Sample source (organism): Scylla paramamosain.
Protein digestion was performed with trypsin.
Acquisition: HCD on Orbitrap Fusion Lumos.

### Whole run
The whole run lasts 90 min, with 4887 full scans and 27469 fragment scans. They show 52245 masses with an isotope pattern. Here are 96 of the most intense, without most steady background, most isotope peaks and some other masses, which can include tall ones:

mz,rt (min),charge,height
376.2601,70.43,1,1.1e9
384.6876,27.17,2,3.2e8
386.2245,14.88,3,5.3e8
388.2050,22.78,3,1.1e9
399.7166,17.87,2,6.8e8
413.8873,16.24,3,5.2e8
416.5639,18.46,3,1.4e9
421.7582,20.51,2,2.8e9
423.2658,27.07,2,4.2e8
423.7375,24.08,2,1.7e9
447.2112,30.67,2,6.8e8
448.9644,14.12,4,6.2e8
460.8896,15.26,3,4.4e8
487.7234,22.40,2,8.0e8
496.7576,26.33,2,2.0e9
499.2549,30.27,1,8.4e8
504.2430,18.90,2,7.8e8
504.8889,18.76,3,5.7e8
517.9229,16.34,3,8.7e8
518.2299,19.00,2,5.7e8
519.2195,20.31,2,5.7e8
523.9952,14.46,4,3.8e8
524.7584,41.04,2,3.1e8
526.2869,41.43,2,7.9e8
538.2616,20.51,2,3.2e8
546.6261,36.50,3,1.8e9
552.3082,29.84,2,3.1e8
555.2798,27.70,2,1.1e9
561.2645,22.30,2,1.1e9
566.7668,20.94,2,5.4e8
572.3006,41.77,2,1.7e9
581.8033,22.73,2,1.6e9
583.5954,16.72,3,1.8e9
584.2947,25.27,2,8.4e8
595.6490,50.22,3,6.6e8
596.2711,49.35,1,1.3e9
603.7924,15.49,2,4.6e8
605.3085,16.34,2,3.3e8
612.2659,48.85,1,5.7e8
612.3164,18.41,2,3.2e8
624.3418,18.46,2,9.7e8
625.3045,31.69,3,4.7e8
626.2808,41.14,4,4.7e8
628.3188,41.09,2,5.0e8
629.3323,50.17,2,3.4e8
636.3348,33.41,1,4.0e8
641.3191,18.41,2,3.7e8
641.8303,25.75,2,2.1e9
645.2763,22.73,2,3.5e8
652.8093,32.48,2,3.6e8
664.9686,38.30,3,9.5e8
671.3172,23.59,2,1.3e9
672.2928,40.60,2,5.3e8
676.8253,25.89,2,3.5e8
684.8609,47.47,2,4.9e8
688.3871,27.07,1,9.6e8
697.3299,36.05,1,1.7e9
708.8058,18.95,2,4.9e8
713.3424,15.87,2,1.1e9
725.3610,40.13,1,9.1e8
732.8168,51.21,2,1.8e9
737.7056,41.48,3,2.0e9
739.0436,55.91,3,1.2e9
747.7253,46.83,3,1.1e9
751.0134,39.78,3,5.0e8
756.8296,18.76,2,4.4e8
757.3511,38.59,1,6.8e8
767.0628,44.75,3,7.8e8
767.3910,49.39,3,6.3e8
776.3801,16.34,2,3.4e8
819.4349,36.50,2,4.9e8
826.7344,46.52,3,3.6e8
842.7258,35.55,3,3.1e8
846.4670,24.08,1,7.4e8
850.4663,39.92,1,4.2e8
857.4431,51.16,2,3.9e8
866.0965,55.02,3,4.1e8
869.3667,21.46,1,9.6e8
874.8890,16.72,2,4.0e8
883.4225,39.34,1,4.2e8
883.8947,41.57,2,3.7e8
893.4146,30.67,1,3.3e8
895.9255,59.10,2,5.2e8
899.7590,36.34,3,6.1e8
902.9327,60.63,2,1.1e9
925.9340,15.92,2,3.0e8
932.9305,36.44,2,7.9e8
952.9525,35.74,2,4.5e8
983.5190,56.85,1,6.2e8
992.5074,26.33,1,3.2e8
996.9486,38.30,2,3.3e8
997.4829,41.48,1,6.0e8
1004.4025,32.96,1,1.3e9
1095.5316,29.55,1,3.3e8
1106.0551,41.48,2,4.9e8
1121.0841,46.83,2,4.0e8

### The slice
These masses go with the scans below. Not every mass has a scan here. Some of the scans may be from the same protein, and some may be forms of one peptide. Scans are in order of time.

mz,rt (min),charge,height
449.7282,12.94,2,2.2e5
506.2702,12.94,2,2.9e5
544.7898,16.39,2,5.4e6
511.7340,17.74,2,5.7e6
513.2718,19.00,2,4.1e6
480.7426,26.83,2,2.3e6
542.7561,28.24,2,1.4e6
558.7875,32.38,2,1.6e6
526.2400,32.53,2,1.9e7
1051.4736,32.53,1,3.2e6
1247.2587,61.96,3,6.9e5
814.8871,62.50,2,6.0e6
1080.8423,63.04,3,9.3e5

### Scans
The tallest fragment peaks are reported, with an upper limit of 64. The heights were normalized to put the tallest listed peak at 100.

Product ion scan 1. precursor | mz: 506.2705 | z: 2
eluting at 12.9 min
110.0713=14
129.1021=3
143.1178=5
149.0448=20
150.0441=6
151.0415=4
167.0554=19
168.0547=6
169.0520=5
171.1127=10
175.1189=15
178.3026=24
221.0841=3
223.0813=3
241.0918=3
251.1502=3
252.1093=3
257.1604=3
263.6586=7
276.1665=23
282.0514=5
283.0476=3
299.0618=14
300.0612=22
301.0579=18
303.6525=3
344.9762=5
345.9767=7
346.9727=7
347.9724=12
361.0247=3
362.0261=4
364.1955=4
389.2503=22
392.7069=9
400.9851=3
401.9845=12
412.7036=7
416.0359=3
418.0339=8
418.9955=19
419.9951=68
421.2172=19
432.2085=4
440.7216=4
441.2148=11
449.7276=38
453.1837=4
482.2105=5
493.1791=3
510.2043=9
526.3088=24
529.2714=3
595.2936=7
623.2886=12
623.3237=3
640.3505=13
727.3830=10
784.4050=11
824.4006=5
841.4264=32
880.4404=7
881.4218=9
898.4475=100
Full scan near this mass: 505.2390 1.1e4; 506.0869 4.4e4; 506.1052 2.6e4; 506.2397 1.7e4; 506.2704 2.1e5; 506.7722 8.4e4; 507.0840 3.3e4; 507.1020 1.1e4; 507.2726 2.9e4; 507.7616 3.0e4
Marked peaks:
m/z 175.1189: y1
m/z 276.1665: y2
m/z 389.2503: y3
m/z 526.3088: y4
m/z 640.3505: y5
m/z 727.3830: y6
m/z 364.1955: y6++
m/z 784.4050: y7
m/z 392.7069: y7++
m/z 841.4264: y8
m/z 421.2172: y8++
m/z 898.4475: y9
m/z 449.7276: y9++
m/z 171.1127: b2
m/z 623.2886: b7
m/z 623.3237: y5-NH3
m/z 824.4006: y8-NH3
m/z 412.7036: y8-NH3++
m/z 880.4404: y9-H2O
m/z 881.4218: y9-NH3
m/z 440.7216: y9-H2O++
m/z 441.2148: y9-NH3++
m/z 143.1178: a2
m/z 595.2936: a7
m/z 251.1502: internal HI
m/z 252.1093: internal NH
m/z 110.0713: imm. H
First choice: LGGGSNHITR (99%)
Protein: Hemocyanin subunit 1 (A0A0U1ZVT9)

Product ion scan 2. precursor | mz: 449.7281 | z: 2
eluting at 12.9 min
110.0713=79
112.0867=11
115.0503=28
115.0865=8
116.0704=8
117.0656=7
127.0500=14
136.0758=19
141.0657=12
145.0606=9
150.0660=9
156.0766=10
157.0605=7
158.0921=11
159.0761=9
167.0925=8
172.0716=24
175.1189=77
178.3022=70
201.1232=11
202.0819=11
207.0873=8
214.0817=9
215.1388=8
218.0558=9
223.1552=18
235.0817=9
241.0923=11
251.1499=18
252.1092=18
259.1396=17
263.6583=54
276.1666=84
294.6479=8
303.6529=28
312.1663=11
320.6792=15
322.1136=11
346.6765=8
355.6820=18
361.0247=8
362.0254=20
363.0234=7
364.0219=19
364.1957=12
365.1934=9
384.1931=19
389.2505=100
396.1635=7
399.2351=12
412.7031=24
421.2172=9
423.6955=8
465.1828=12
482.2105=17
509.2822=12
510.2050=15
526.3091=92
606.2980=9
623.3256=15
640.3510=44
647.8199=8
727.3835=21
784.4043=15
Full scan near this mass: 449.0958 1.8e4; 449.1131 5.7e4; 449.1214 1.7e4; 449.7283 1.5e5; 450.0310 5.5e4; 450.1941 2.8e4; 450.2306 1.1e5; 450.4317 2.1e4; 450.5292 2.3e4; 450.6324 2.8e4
Relative to scan 1, this peptide measures about 113.08 Da lighter. The two peak together, so the shorter may have broken off the longer in the ion source. The peaks in common include that scan's y2, y3, y4, y5, y6, y6++, y7 and y8++. Moved by the same mass: scan 1's b7 to 510.2050 (b6 here).
Marked peaks:
m/z 175.1189: y1
m/z 276.1666: y2
m/z 389.2505: y3
m/z 526.3091: y4
m/z 263.6583: y4++
m/z 640.3510: y5
m/z 320.6792: y5++
m/z 727.3835: y6
m/z 364.1957: y6++
m/z 784.4043: y7
m/z 421.2172: y8++
m/z 115.0503: b2
m/z 172.0716: b3
m/z 510.2050: b6
m/z 158.0921: y1-NH3
m/z 259.1396: y2-NH3
m/z 509.2822: y4-NH3
m/z 623.3256: y5-NH3
m/z 312.1663: y5-NH3++
m/z 355.6820: y6-NH3++
m/z 384.1931: y7-NH3++
m/z 412.7031: y8-NH3++
m/z 241.0923: b4-H2O
m/z 482.2105: a6
m/z 117.0656: internal GS-CO
m/z 127.0500: internal GS-H2O
m/z 145.0606: internal GS
m/z 202.0819: internal SN
m/z 215.1388: internal IT
m/z 223.1552: internal HI-CO
m/z 251.1499: internal HI
m/z 252.1092: internal NH
m/z 365.1934: internal NHI
m/z 396.1635: internal GSNH
m/z 110.0713: imm. H
m/z 112.0867: imm. R-NH3
First choice: GGGSNHITR (99%)
Protein: Hemocyanin subunit 1 (A0A0U1ZVT9)

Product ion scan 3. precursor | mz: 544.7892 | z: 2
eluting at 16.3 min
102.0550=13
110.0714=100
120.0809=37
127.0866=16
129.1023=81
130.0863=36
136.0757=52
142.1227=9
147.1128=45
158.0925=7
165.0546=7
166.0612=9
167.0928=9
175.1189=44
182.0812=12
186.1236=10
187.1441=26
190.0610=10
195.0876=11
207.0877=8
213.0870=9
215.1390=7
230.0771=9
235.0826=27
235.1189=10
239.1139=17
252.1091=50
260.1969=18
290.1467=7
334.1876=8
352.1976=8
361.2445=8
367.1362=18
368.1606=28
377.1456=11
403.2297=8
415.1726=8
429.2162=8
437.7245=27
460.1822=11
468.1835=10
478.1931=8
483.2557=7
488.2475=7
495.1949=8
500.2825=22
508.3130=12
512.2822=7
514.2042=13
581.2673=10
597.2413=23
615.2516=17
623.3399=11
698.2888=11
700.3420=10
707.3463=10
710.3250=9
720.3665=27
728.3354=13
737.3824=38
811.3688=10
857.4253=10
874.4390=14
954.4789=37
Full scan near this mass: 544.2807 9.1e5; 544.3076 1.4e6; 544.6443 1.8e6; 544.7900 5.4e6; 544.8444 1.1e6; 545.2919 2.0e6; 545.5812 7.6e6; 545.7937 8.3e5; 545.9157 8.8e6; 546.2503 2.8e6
Marked peaks:
m/z 147.1128: y1
m/z 260.1969: y2
m/z 361.2445: y3
m/z 508.3130: y4
m/z 623.3399: y5
m/z 737.3824: y6
m/z 874.4390: y7
m/z 437.7245: y7++
m/z 488.2475: y8++
m/z 215.1390: b2
m/z 352.1976: b3
m/z 581.2673: b5
m/z 728.3354: b6
m/z 129.1023: y1-H2O
m/z 130.0863: y1-NH3
m/z 334.1876: b3-H2O
m/z 710.3250: b6-H2O
m/z 811.3688: b7-H2O
m/z 187.1441: a2
m/z 700.3420: a6
m/z 230.0771: internal ND
m/z 239.1139: internal TH
m/z 252.1091: internal HN
m/z 367.1362: internal HND
m/z 377.1456: internal NDF
m/z 468.1835: internal THND
m/z 478.1931: internal NDFT
m/z 514.2042: internal HNDF
m/z 110.0714: imm. H
m/z 120.0809: imm. F
First choice: LTHNDFTLK (99%)
Protein: Hemocyanin subunit 1 (A0A0U1ZVT9)

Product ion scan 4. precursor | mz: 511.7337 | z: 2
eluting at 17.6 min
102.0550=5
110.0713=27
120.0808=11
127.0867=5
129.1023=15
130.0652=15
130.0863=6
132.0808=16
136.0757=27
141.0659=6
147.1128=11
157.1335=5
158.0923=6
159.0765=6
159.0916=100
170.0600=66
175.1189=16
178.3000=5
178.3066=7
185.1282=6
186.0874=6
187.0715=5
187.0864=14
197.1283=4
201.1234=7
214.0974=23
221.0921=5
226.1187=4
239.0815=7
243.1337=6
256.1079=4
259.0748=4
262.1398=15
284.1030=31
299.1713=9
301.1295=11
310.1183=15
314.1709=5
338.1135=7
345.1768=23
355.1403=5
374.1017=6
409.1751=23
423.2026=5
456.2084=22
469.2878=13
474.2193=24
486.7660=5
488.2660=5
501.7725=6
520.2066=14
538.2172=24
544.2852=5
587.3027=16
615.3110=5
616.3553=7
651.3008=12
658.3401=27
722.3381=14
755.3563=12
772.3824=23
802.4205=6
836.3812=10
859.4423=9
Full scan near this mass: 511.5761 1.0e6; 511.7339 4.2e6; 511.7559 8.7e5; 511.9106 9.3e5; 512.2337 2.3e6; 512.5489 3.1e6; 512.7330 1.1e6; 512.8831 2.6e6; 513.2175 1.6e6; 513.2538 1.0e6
Marked peaks:
m/z 147.1128: y1
m/z 262.1398: y2
m/z 409.1751: y3
m/z 538.2172: y4
m/z 651.3008: y5
m/z 722.3381: y6
m/z 836.3812: y7
m/z 301.1295: b2
m/z 129.1023: y1-H2O
m/z 130.0863: y1-NH3
m/z 345.1768: y3-CH4SO
m/z 474.2193: y4-CH4SO
m/z 520.2066: y4-H2O
m/z 587.3027: y5-CH4SO
m/z 658.3401: y6-CH4SO
m/z 772.3824: y7-CH4SO
m/z 284.1030: b2-NH3
m/z 355.1403: b3-NH3
m/z 299.1713: internal NAI
m/z 314.1709: internal AIE
m/z 102.0550: imm. E
m/z 159.0916: imm. W
First choice: WNAIEM(ox)DK (99%)
Protein: Hemocyanin subunit 1 (A0A0U1ZVT9)

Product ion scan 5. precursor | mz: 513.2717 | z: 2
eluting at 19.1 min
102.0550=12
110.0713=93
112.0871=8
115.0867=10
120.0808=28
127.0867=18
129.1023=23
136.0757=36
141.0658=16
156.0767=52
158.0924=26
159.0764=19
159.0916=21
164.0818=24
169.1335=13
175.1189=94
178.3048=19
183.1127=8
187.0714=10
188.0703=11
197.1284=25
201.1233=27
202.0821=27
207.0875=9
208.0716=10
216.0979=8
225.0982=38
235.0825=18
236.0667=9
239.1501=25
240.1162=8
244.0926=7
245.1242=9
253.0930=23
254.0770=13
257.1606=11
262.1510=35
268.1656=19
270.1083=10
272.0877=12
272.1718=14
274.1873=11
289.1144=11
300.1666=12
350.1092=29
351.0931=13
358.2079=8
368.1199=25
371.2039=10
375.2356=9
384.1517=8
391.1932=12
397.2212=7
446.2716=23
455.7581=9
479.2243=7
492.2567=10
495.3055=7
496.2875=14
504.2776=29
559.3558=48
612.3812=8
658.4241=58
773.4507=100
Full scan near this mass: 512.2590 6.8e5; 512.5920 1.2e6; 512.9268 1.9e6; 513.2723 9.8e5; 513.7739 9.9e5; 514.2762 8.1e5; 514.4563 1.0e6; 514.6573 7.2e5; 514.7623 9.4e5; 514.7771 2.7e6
Marked peaks:
m/z 175.1189: y1
m/z 274.1873: y2
m/z 375.2356: y3
m/z 446.2716: y4
m/z 559.3558: y5
m/z 658.4241: y6
m/z 773.4507: y7
m/z 455.7581: y8++
m/z 253.0930: b2
m/z 368.1199: b3
m/z 158.0924: y1-NH3
m/z 257.1606: y2-NH3
m/z 358.2079: y3-NH3
m/z 235.0825: b2-H2O
m/z 350.1092: b3-H2O
m/z 225.0982: a2
m/z 183.1127: internal TV-H2O
m/z 201.1233: internal TV
m/z 110.0713: imm. H
m/z 112.0871: imm. R-NH3
First choice: DHDVLATVR (99%)
Protein: Hemocyanin subunit 1 (A0A0U1ZVT9)

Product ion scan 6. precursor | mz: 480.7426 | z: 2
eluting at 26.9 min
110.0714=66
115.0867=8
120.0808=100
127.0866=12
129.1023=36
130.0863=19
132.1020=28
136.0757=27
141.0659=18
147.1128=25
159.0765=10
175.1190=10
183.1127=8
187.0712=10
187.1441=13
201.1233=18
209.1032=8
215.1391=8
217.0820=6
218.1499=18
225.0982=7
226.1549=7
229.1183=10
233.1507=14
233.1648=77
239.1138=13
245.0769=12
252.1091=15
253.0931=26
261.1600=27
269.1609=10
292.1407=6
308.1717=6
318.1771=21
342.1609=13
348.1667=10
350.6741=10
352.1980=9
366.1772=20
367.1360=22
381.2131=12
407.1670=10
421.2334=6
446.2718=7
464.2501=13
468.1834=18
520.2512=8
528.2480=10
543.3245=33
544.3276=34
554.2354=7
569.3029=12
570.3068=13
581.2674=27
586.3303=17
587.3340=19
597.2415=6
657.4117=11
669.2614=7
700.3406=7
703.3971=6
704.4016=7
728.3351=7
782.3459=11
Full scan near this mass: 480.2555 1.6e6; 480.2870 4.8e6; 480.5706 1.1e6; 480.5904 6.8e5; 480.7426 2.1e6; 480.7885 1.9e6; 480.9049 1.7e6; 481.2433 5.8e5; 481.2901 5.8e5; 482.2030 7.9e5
Against scan 3, this peptide measures about 128.09 Da lighter. Recurring here: scan 3's b2, b3, b5 and b6. Shifted by that mass: that scan's y2 to 132.1020 (y1 here), y3 to 233.1507 (y2 here).
Marked peaks:
m/z 132.1020: y1
m/z 233.1507: y2
m/z 215.1391: b2
m/z 352.1980: b3
m/z 581.2674: b5
m/z 728.3351: b6
m/z 187.1441: a2
m/z 700.3406: a6
m/z 367.1360: internal HND
m/z 468.1834: internal THND
m/z 110.0714: imm. H
m/z 120.0808: imm. F
First choice: LTHNDFTL (50%); other (50%)
Protein: Hemocyanin subunit 1 (A0A0U1ZVT9), if the peptide is right

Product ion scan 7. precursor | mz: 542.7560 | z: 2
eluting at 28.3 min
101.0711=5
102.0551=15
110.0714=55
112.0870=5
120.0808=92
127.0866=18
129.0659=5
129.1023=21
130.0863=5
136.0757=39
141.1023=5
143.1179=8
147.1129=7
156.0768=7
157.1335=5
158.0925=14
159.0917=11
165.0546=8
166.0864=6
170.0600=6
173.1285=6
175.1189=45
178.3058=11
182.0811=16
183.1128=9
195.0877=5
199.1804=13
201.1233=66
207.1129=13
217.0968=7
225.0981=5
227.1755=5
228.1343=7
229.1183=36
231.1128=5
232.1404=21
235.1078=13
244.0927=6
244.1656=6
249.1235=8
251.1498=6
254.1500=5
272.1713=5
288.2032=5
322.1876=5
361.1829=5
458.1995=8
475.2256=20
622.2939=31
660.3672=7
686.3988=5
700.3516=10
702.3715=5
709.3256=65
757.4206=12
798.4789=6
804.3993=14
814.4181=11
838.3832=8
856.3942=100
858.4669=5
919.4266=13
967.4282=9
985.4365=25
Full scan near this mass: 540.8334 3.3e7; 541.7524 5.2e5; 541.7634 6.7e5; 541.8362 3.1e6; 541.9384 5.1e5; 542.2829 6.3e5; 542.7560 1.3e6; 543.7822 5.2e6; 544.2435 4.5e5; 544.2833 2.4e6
Marked peaks:
m/z 175.1189: y1
m/z 232.1404: y2
m/z 361.1829: y3
m/z 475.2256: y4
m/z 622.2939: y5
m/z 709.3256: y6
m/z 856.3942: y7
m/z 985.4365: y8
m/z 229.1183: b2
m/z 158.0925: y1-NH3
m/z 458.1995: y4-NH3
m/z 838.3832: y7-H2O
m/z 967.4282: y8-H2O
m/z 201.1233: a2
m/z 207.1129: internal FS-CO
m/z 217.0968: internal FS-H2O
m/z 235.1078: internal FS
m/z 244.0927: internal NE
m/z 102.0551: imm. E
m/z 112.0870: imm. R-NH3
m/z 120.0808: imm. F
First choice: VEFSFNEGR (99%)
Protein: Hemocyanin subunit 1 (A0A0U1ZVT9)

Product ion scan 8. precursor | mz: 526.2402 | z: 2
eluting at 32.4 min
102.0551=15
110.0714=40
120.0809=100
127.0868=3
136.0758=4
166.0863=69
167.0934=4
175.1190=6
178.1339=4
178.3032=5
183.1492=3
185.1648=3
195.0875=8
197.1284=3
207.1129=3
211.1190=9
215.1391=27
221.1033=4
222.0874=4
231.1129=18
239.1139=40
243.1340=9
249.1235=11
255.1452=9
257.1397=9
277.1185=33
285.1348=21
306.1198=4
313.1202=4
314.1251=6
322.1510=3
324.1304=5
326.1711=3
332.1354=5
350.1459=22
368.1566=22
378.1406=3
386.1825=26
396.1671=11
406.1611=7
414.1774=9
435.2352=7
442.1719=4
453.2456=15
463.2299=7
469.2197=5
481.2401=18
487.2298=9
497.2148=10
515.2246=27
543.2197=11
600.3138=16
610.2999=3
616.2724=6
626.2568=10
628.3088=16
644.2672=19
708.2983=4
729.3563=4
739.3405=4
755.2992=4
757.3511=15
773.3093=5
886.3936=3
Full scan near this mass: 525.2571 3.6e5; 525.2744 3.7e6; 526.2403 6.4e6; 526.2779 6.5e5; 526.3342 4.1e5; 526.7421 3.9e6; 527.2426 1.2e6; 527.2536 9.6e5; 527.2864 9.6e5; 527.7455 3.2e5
Marked peaks:
m/z 166.0863: y1
m/z 708.2983: y5
m/z 243.1340: b2
m/z 481.2401: b4
m/z 628.3088: b5
m/z 757.3511: b6
m/z 886.3936: b7
m/z 277.1185: y2-H2O
m/z 406.1611: y3-H2O
m/z 396.1671: y6-H2O++
m/z 326.1711: b3-H2O
m/z 463.2299: b4-H2O
m/z 610.2999: b5-H2O
m/z 739.3405: b6-H2O
m/z 215.1391: a2
m/z 453.2456: a4
m/z 600.3138: a5
m/z 729.3563: a6
m/z 211.1190: internal TH-CO
m/z 221.1033: internal TH-H2O
m/z 239.1139: internal TH
m/z 257.1397: internal HF-CO
m/z 285.1348: internal HF
m/z 350.1459: internal ETH-H2O
m/z 368.1566: internal ETH
m/z 386.1825: internal THF
m/z 414.1774: internal HFE
m/z 515.2246: internal ETHF
m/z 543.2197: internal HFEE
m/z 102.0551: imm. E
m/z 110.0714: imm. H
m/z 120.0809: imm. F
First choice: LETHFEEF (99%)
Protein: Hemocyanin subunit 1 (A0A0U1ZVT9)

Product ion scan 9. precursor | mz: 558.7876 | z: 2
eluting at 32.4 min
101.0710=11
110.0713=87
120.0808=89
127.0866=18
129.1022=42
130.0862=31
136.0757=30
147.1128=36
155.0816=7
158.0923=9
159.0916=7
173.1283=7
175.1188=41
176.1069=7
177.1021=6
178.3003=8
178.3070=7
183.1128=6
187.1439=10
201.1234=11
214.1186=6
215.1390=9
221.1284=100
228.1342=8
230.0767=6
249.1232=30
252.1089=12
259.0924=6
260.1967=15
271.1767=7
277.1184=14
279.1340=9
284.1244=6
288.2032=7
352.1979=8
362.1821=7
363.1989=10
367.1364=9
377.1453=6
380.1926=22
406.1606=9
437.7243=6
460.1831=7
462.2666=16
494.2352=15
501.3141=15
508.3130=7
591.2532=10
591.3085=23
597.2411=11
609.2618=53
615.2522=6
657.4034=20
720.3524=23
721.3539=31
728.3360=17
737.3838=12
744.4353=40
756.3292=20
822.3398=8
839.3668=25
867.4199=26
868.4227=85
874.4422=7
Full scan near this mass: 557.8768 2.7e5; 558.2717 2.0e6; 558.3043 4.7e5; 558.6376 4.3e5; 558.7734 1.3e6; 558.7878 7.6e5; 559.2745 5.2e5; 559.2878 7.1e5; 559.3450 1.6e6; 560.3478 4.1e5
Relative to scan 3, the neutral mass is about 28.00 Da heavier. The peaks in common include that scan's y1, y2, y4, y6, y7 and y7++. Moved by the same mass: that scan's b3 to 380.1926, b5 to 609.2618, b6 to 756.3292.
Marked peaks:
m/z 147.1128: y1
m/z 260.1967: y2
m/z 508.3130: y4
m/z 737.3838: y6
m/z 874.4422: y7
m/z 437.7243: y7++
m/z 380.1926: b3
m/z 494.2352: b4
m/z 609.2618: b5
m/z 756.3292: b6
m/z 129.1022: y1-H2O
m/z 130.0862: y1-NH3
m/z 720.3524: y6-NH3
m/z 362.1821: b3-H2O
m/z 591.2532: b5-H2O
m/z 839.3668: b7-H2O
m/z 215.1390: a2
m/z 352.1979: a3
m/z 728.3360: a6
m/z 367.1364: internal HND
m/z 377.1453: internal NDF
m/z 110.0713: imm. H
m/z 120.0808: imm. F
First choice: (fo)-LTHNDFTLK (90%)
Protein: Hemocyanin subunit 1 (A0A0U1ZVT9)

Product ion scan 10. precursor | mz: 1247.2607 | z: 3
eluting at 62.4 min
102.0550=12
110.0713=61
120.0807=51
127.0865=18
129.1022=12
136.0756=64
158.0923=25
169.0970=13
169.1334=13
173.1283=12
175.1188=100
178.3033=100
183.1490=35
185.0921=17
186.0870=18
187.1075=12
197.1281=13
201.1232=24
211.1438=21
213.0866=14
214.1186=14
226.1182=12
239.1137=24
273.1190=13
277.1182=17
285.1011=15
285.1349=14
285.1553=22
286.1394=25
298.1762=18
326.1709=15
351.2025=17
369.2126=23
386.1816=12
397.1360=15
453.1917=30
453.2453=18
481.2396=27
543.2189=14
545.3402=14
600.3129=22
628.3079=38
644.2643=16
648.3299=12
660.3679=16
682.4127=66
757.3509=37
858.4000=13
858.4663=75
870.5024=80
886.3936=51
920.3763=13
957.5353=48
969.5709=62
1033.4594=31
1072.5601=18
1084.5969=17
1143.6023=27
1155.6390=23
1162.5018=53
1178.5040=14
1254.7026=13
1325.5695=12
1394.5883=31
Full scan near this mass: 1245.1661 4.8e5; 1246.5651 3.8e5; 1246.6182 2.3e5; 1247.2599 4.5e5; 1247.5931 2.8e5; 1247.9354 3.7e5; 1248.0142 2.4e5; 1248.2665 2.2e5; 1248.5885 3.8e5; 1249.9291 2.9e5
Compared with scan 8, this peptide measures about 2688.29 Da heavier. Recurring here: that scan's b4, b5, b6 and b7.
Marked peaks:
m/z 175.1188: y1
m/z 481.2396: b4
m/z 628.3079: b5
m/z 757.3509: b6
m/z 886.3936: b7
m/z 1033.4594: b8
m/z 1162.5018: b9
m/z 1325.5695: b10
m/z 158.0923: y1-NH3
m/z 273.1190: y2-NH3
m/z 326.1709: b3-H2O
m/z 1394.5883: b11-H2O
m/z 453.2453: a4
m/z 600.3129: a5
m/z 858.4000: a7
m/z 286.1394: internal VN(deam)A
m/z 298.1762: internal PIS
m/z 369.2126: internal PISA
m/z 386.1816: internal THF
m/z 543.2189: internal HFEE
m/z 102.0550: imm. E
m/z 110.0713: imm. H
m/z 120.0807: imm. F
m/z 136.0756: imm. Y
First choice: LETHFEEFEYSLVN(deam)AVDDTTEVADVPISAKVDR (80%); LETHFEEFEYSLVNAVDDTTEVADVPISAKVDR as its M+1 isotope (10%)
The 1 Da shift has two readings: isotope or deamidation.
Protein: Hemocyanin subunit 1 (A0A0U1ZVT9)

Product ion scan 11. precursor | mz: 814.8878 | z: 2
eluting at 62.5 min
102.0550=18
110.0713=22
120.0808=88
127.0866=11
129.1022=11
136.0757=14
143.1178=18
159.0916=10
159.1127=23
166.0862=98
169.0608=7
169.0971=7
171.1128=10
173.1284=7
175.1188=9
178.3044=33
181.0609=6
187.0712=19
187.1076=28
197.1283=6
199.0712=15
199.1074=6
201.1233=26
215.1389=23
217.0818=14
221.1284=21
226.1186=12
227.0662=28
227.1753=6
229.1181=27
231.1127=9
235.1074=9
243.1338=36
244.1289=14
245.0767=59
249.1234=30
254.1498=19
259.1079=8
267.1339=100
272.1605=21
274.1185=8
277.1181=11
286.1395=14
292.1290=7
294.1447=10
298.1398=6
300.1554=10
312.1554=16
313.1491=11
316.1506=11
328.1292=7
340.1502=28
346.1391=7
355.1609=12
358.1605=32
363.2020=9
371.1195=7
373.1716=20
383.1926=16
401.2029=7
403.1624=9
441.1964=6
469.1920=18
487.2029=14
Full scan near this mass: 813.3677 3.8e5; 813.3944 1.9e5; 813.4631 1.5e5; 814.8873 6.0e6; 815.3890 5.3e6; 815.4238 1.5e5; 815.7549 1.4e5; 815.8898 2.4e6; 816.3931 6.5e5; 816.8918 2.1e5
Marked peaks:
m/z 166.0862: y1
m/z 267.1339: y2
m/z 245.0767: b2
m/z 358.1605: b3
m/z 487.2029: b4
m/z 249.1234: y2-H2O
m/z 227.0662: b2-H2O
m/z 340.1502: b3-H2O
m/z 469.1920: b4-H2O
m/z 102.0550: a1
m/z 217.0818: a2
m/z 143.1178: internal GI-CO
m/z 159.1127: internal VS-CO
m/z 169.0608: internal EG-H2O
m/z 169.0971: internal VS-H2O
m/z 171.1128: internal GI
m/z 187.0712: internal EG
m/z 187.1076: internal VS
m/z 197.1283: internal IT-H2O
m/z 201.1233: internal DL-CO
m/z 215.1389: internal IT
m/z 226.1186: internal SGV-H2O
m/z 229.1181: internal DL
m/z 235.1074: internal FS
m/z 243.1338: internal LE
m/z 244.1289: internal SGV
m/z 254.1498: internal GIT-H2O
m/z 259.1079: internal EF-H2O
m/z 272.1605: internal GIT
m/z 274.1185: internal FSG-H2O
m/z 277.1181: internal EF
m/z 286.1395: internal VEG
m/z 292.1290: internal FSG
m/z 298.1398: internal SVE-H2O
m/z 300.1554: internal EGI
m/z 316.1506: internal SVE
m/z 373.1716: internal SVEG
m/z 401.2029: internal EGIT
m/z 120.0808: imm. F
First choice: EDLEFSGVSVEGITF (75%); other (25%)
Protein: Hemocyanin subunit 1 (A0A0U1ZVT9), if the peptide is right

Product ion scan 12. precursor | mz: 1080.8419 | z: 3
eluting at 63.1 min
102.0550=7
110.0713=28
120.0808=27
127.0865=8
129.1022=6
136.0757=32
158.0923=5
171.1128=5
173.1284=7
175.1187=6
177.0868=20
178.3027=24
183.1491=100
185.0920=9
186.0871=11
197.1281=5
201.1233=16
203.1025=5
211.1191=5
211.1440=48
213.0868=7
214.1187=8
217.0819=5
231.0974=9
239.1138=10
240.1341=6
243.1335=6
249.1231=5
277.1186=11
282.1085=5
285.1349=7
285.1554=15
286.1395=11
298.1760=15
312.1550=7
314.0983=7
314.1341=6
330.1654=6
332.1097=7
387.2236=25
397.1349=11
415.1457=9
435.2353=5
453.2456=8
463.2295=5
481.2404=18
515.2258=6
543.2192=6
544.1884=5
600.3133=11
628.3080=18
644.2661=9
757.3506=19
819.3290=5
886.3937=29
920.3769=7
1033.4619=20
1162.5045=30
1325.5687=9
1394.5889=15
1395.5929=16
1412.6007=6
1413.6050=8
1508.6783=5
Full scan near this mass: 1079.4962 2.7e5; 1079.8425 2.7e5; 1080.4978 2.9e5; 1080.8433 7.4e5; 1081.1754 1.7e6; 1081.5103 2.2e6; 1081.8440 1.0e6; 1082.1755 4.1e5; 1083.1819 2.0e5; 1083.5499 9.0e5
Against scan 8, this peptide measures about 2189.04 Da heavier. The peaks in common include that scan's b2, b4, b5, b6 and b7.
Marked peaks:
m/z 177.0868: y2
m/z 387.2236: y4
m/z 243.1335: b2
m/z 481.2404: b4
m/z 628.3080: b5
m/z 757.3506: b6
m/z 886.3937: b7
m/z 1033.4619: b8
m/z 1162.5045: b9
m/z 1325.5687: b10
m/z 1412.6007: b11
m/z 463.2295: b4-H2O
m/z 1394.5889: b11-H2O
m/z 453.2456: a4
m/z 600.3133: a5
m/z 285.1554: internal VNA
m/z 286.1395: internal AVD
m/z 298.1760: internal PIS
m/z 312.1550: internal DVP
m/z 314.0983: internal DDT-H2O
m/z 330.1654: internal TEV
m/z 332.1097: internal DDT
m/z 515.2258: internal ETHF
m/z 543.2192: internal HFEE
m/z 102.0550: imm. E
m/z 110.0713: imm. H
m/z 120.0808: imm. F
m/z 136.0757: imm. Y
m/z 1395.5929: b11-H2O 13C
m/z 1413.6050: b11 13C
First choice: LETHFEEFEYSLVNAVDDTTEVADVPISA (90%)
Protein: Hemocyanin subunit 1 (A0A0U1ZVT9)

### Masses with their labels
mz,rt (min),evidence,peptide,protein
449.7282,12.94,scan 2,GGGSNHITR,Hemocyanin subunit 1 (A0A0U1ZVT9)
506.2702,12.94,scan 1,LGGGSNHITR,Hemocyanin subunit 1 (A0A0U1ZVT9)
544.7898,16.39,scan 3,LTHNDFTLK,Hemocyanin subunit 1 (A0A0U1ZVT9)
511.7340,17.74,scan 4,WNAIEM(ox)DK,Hemocyanin subunit 1 (A0A0U1ZVT9)
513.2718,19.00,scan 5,DHDVLATVR,Hemocyanin subunit 1 (A0A0U1ZVT9)
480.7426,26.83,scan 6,LTHNDFTL (uncertain),"Hemocyanin subunit 1 (A0A0U1ZVT9), if the peptide is right"
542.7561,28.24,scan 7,VEFSFNEGR,Hemocyanin subunit 1 (A0A0U1ZVT9)
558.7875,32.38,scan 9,(fo)-LTHNDFTLK,Hemocyanin subunit 1 (A0A0U1ZVT9)
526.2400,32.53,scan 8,LETHFEEF,Hemocyanin subunit 1 (A0A0U1ZVT9)
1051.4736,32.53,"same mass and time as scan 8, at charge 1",LETHFEEF,Hemocyanin subunit 1 (A0A0U1ZVT9)
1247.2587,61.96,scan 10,LETHFEEFEYSLVN(deam)AVDDTTEVADVPISAKVDR (uncertain),Hemocyanin subunit 1 (A0A0U1ZVT9)
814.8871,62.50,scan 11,EDLEFSGVSVEGITF (uncertain),"Hemocyanin subunit 1 (A0A0U1ZVT9), if the peptide is right"
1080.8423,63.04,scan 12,LETHFEEFEYSLVNAVDDTTEVADVPISA,Hemocyanin subunit 1 (A0A0U1ZVT9)

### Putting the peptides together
- Scans 1, 2, 3, 4, 5, 7, 8, 9, 10 and 12: 9 peptides of Hemocyanin subunit 1 (A0A0U1ZVT9). These scans cover residues 445-486, 494-502, 514-530 and 535-544 of its 676 residues. Scans 6 and 11 may belong here too.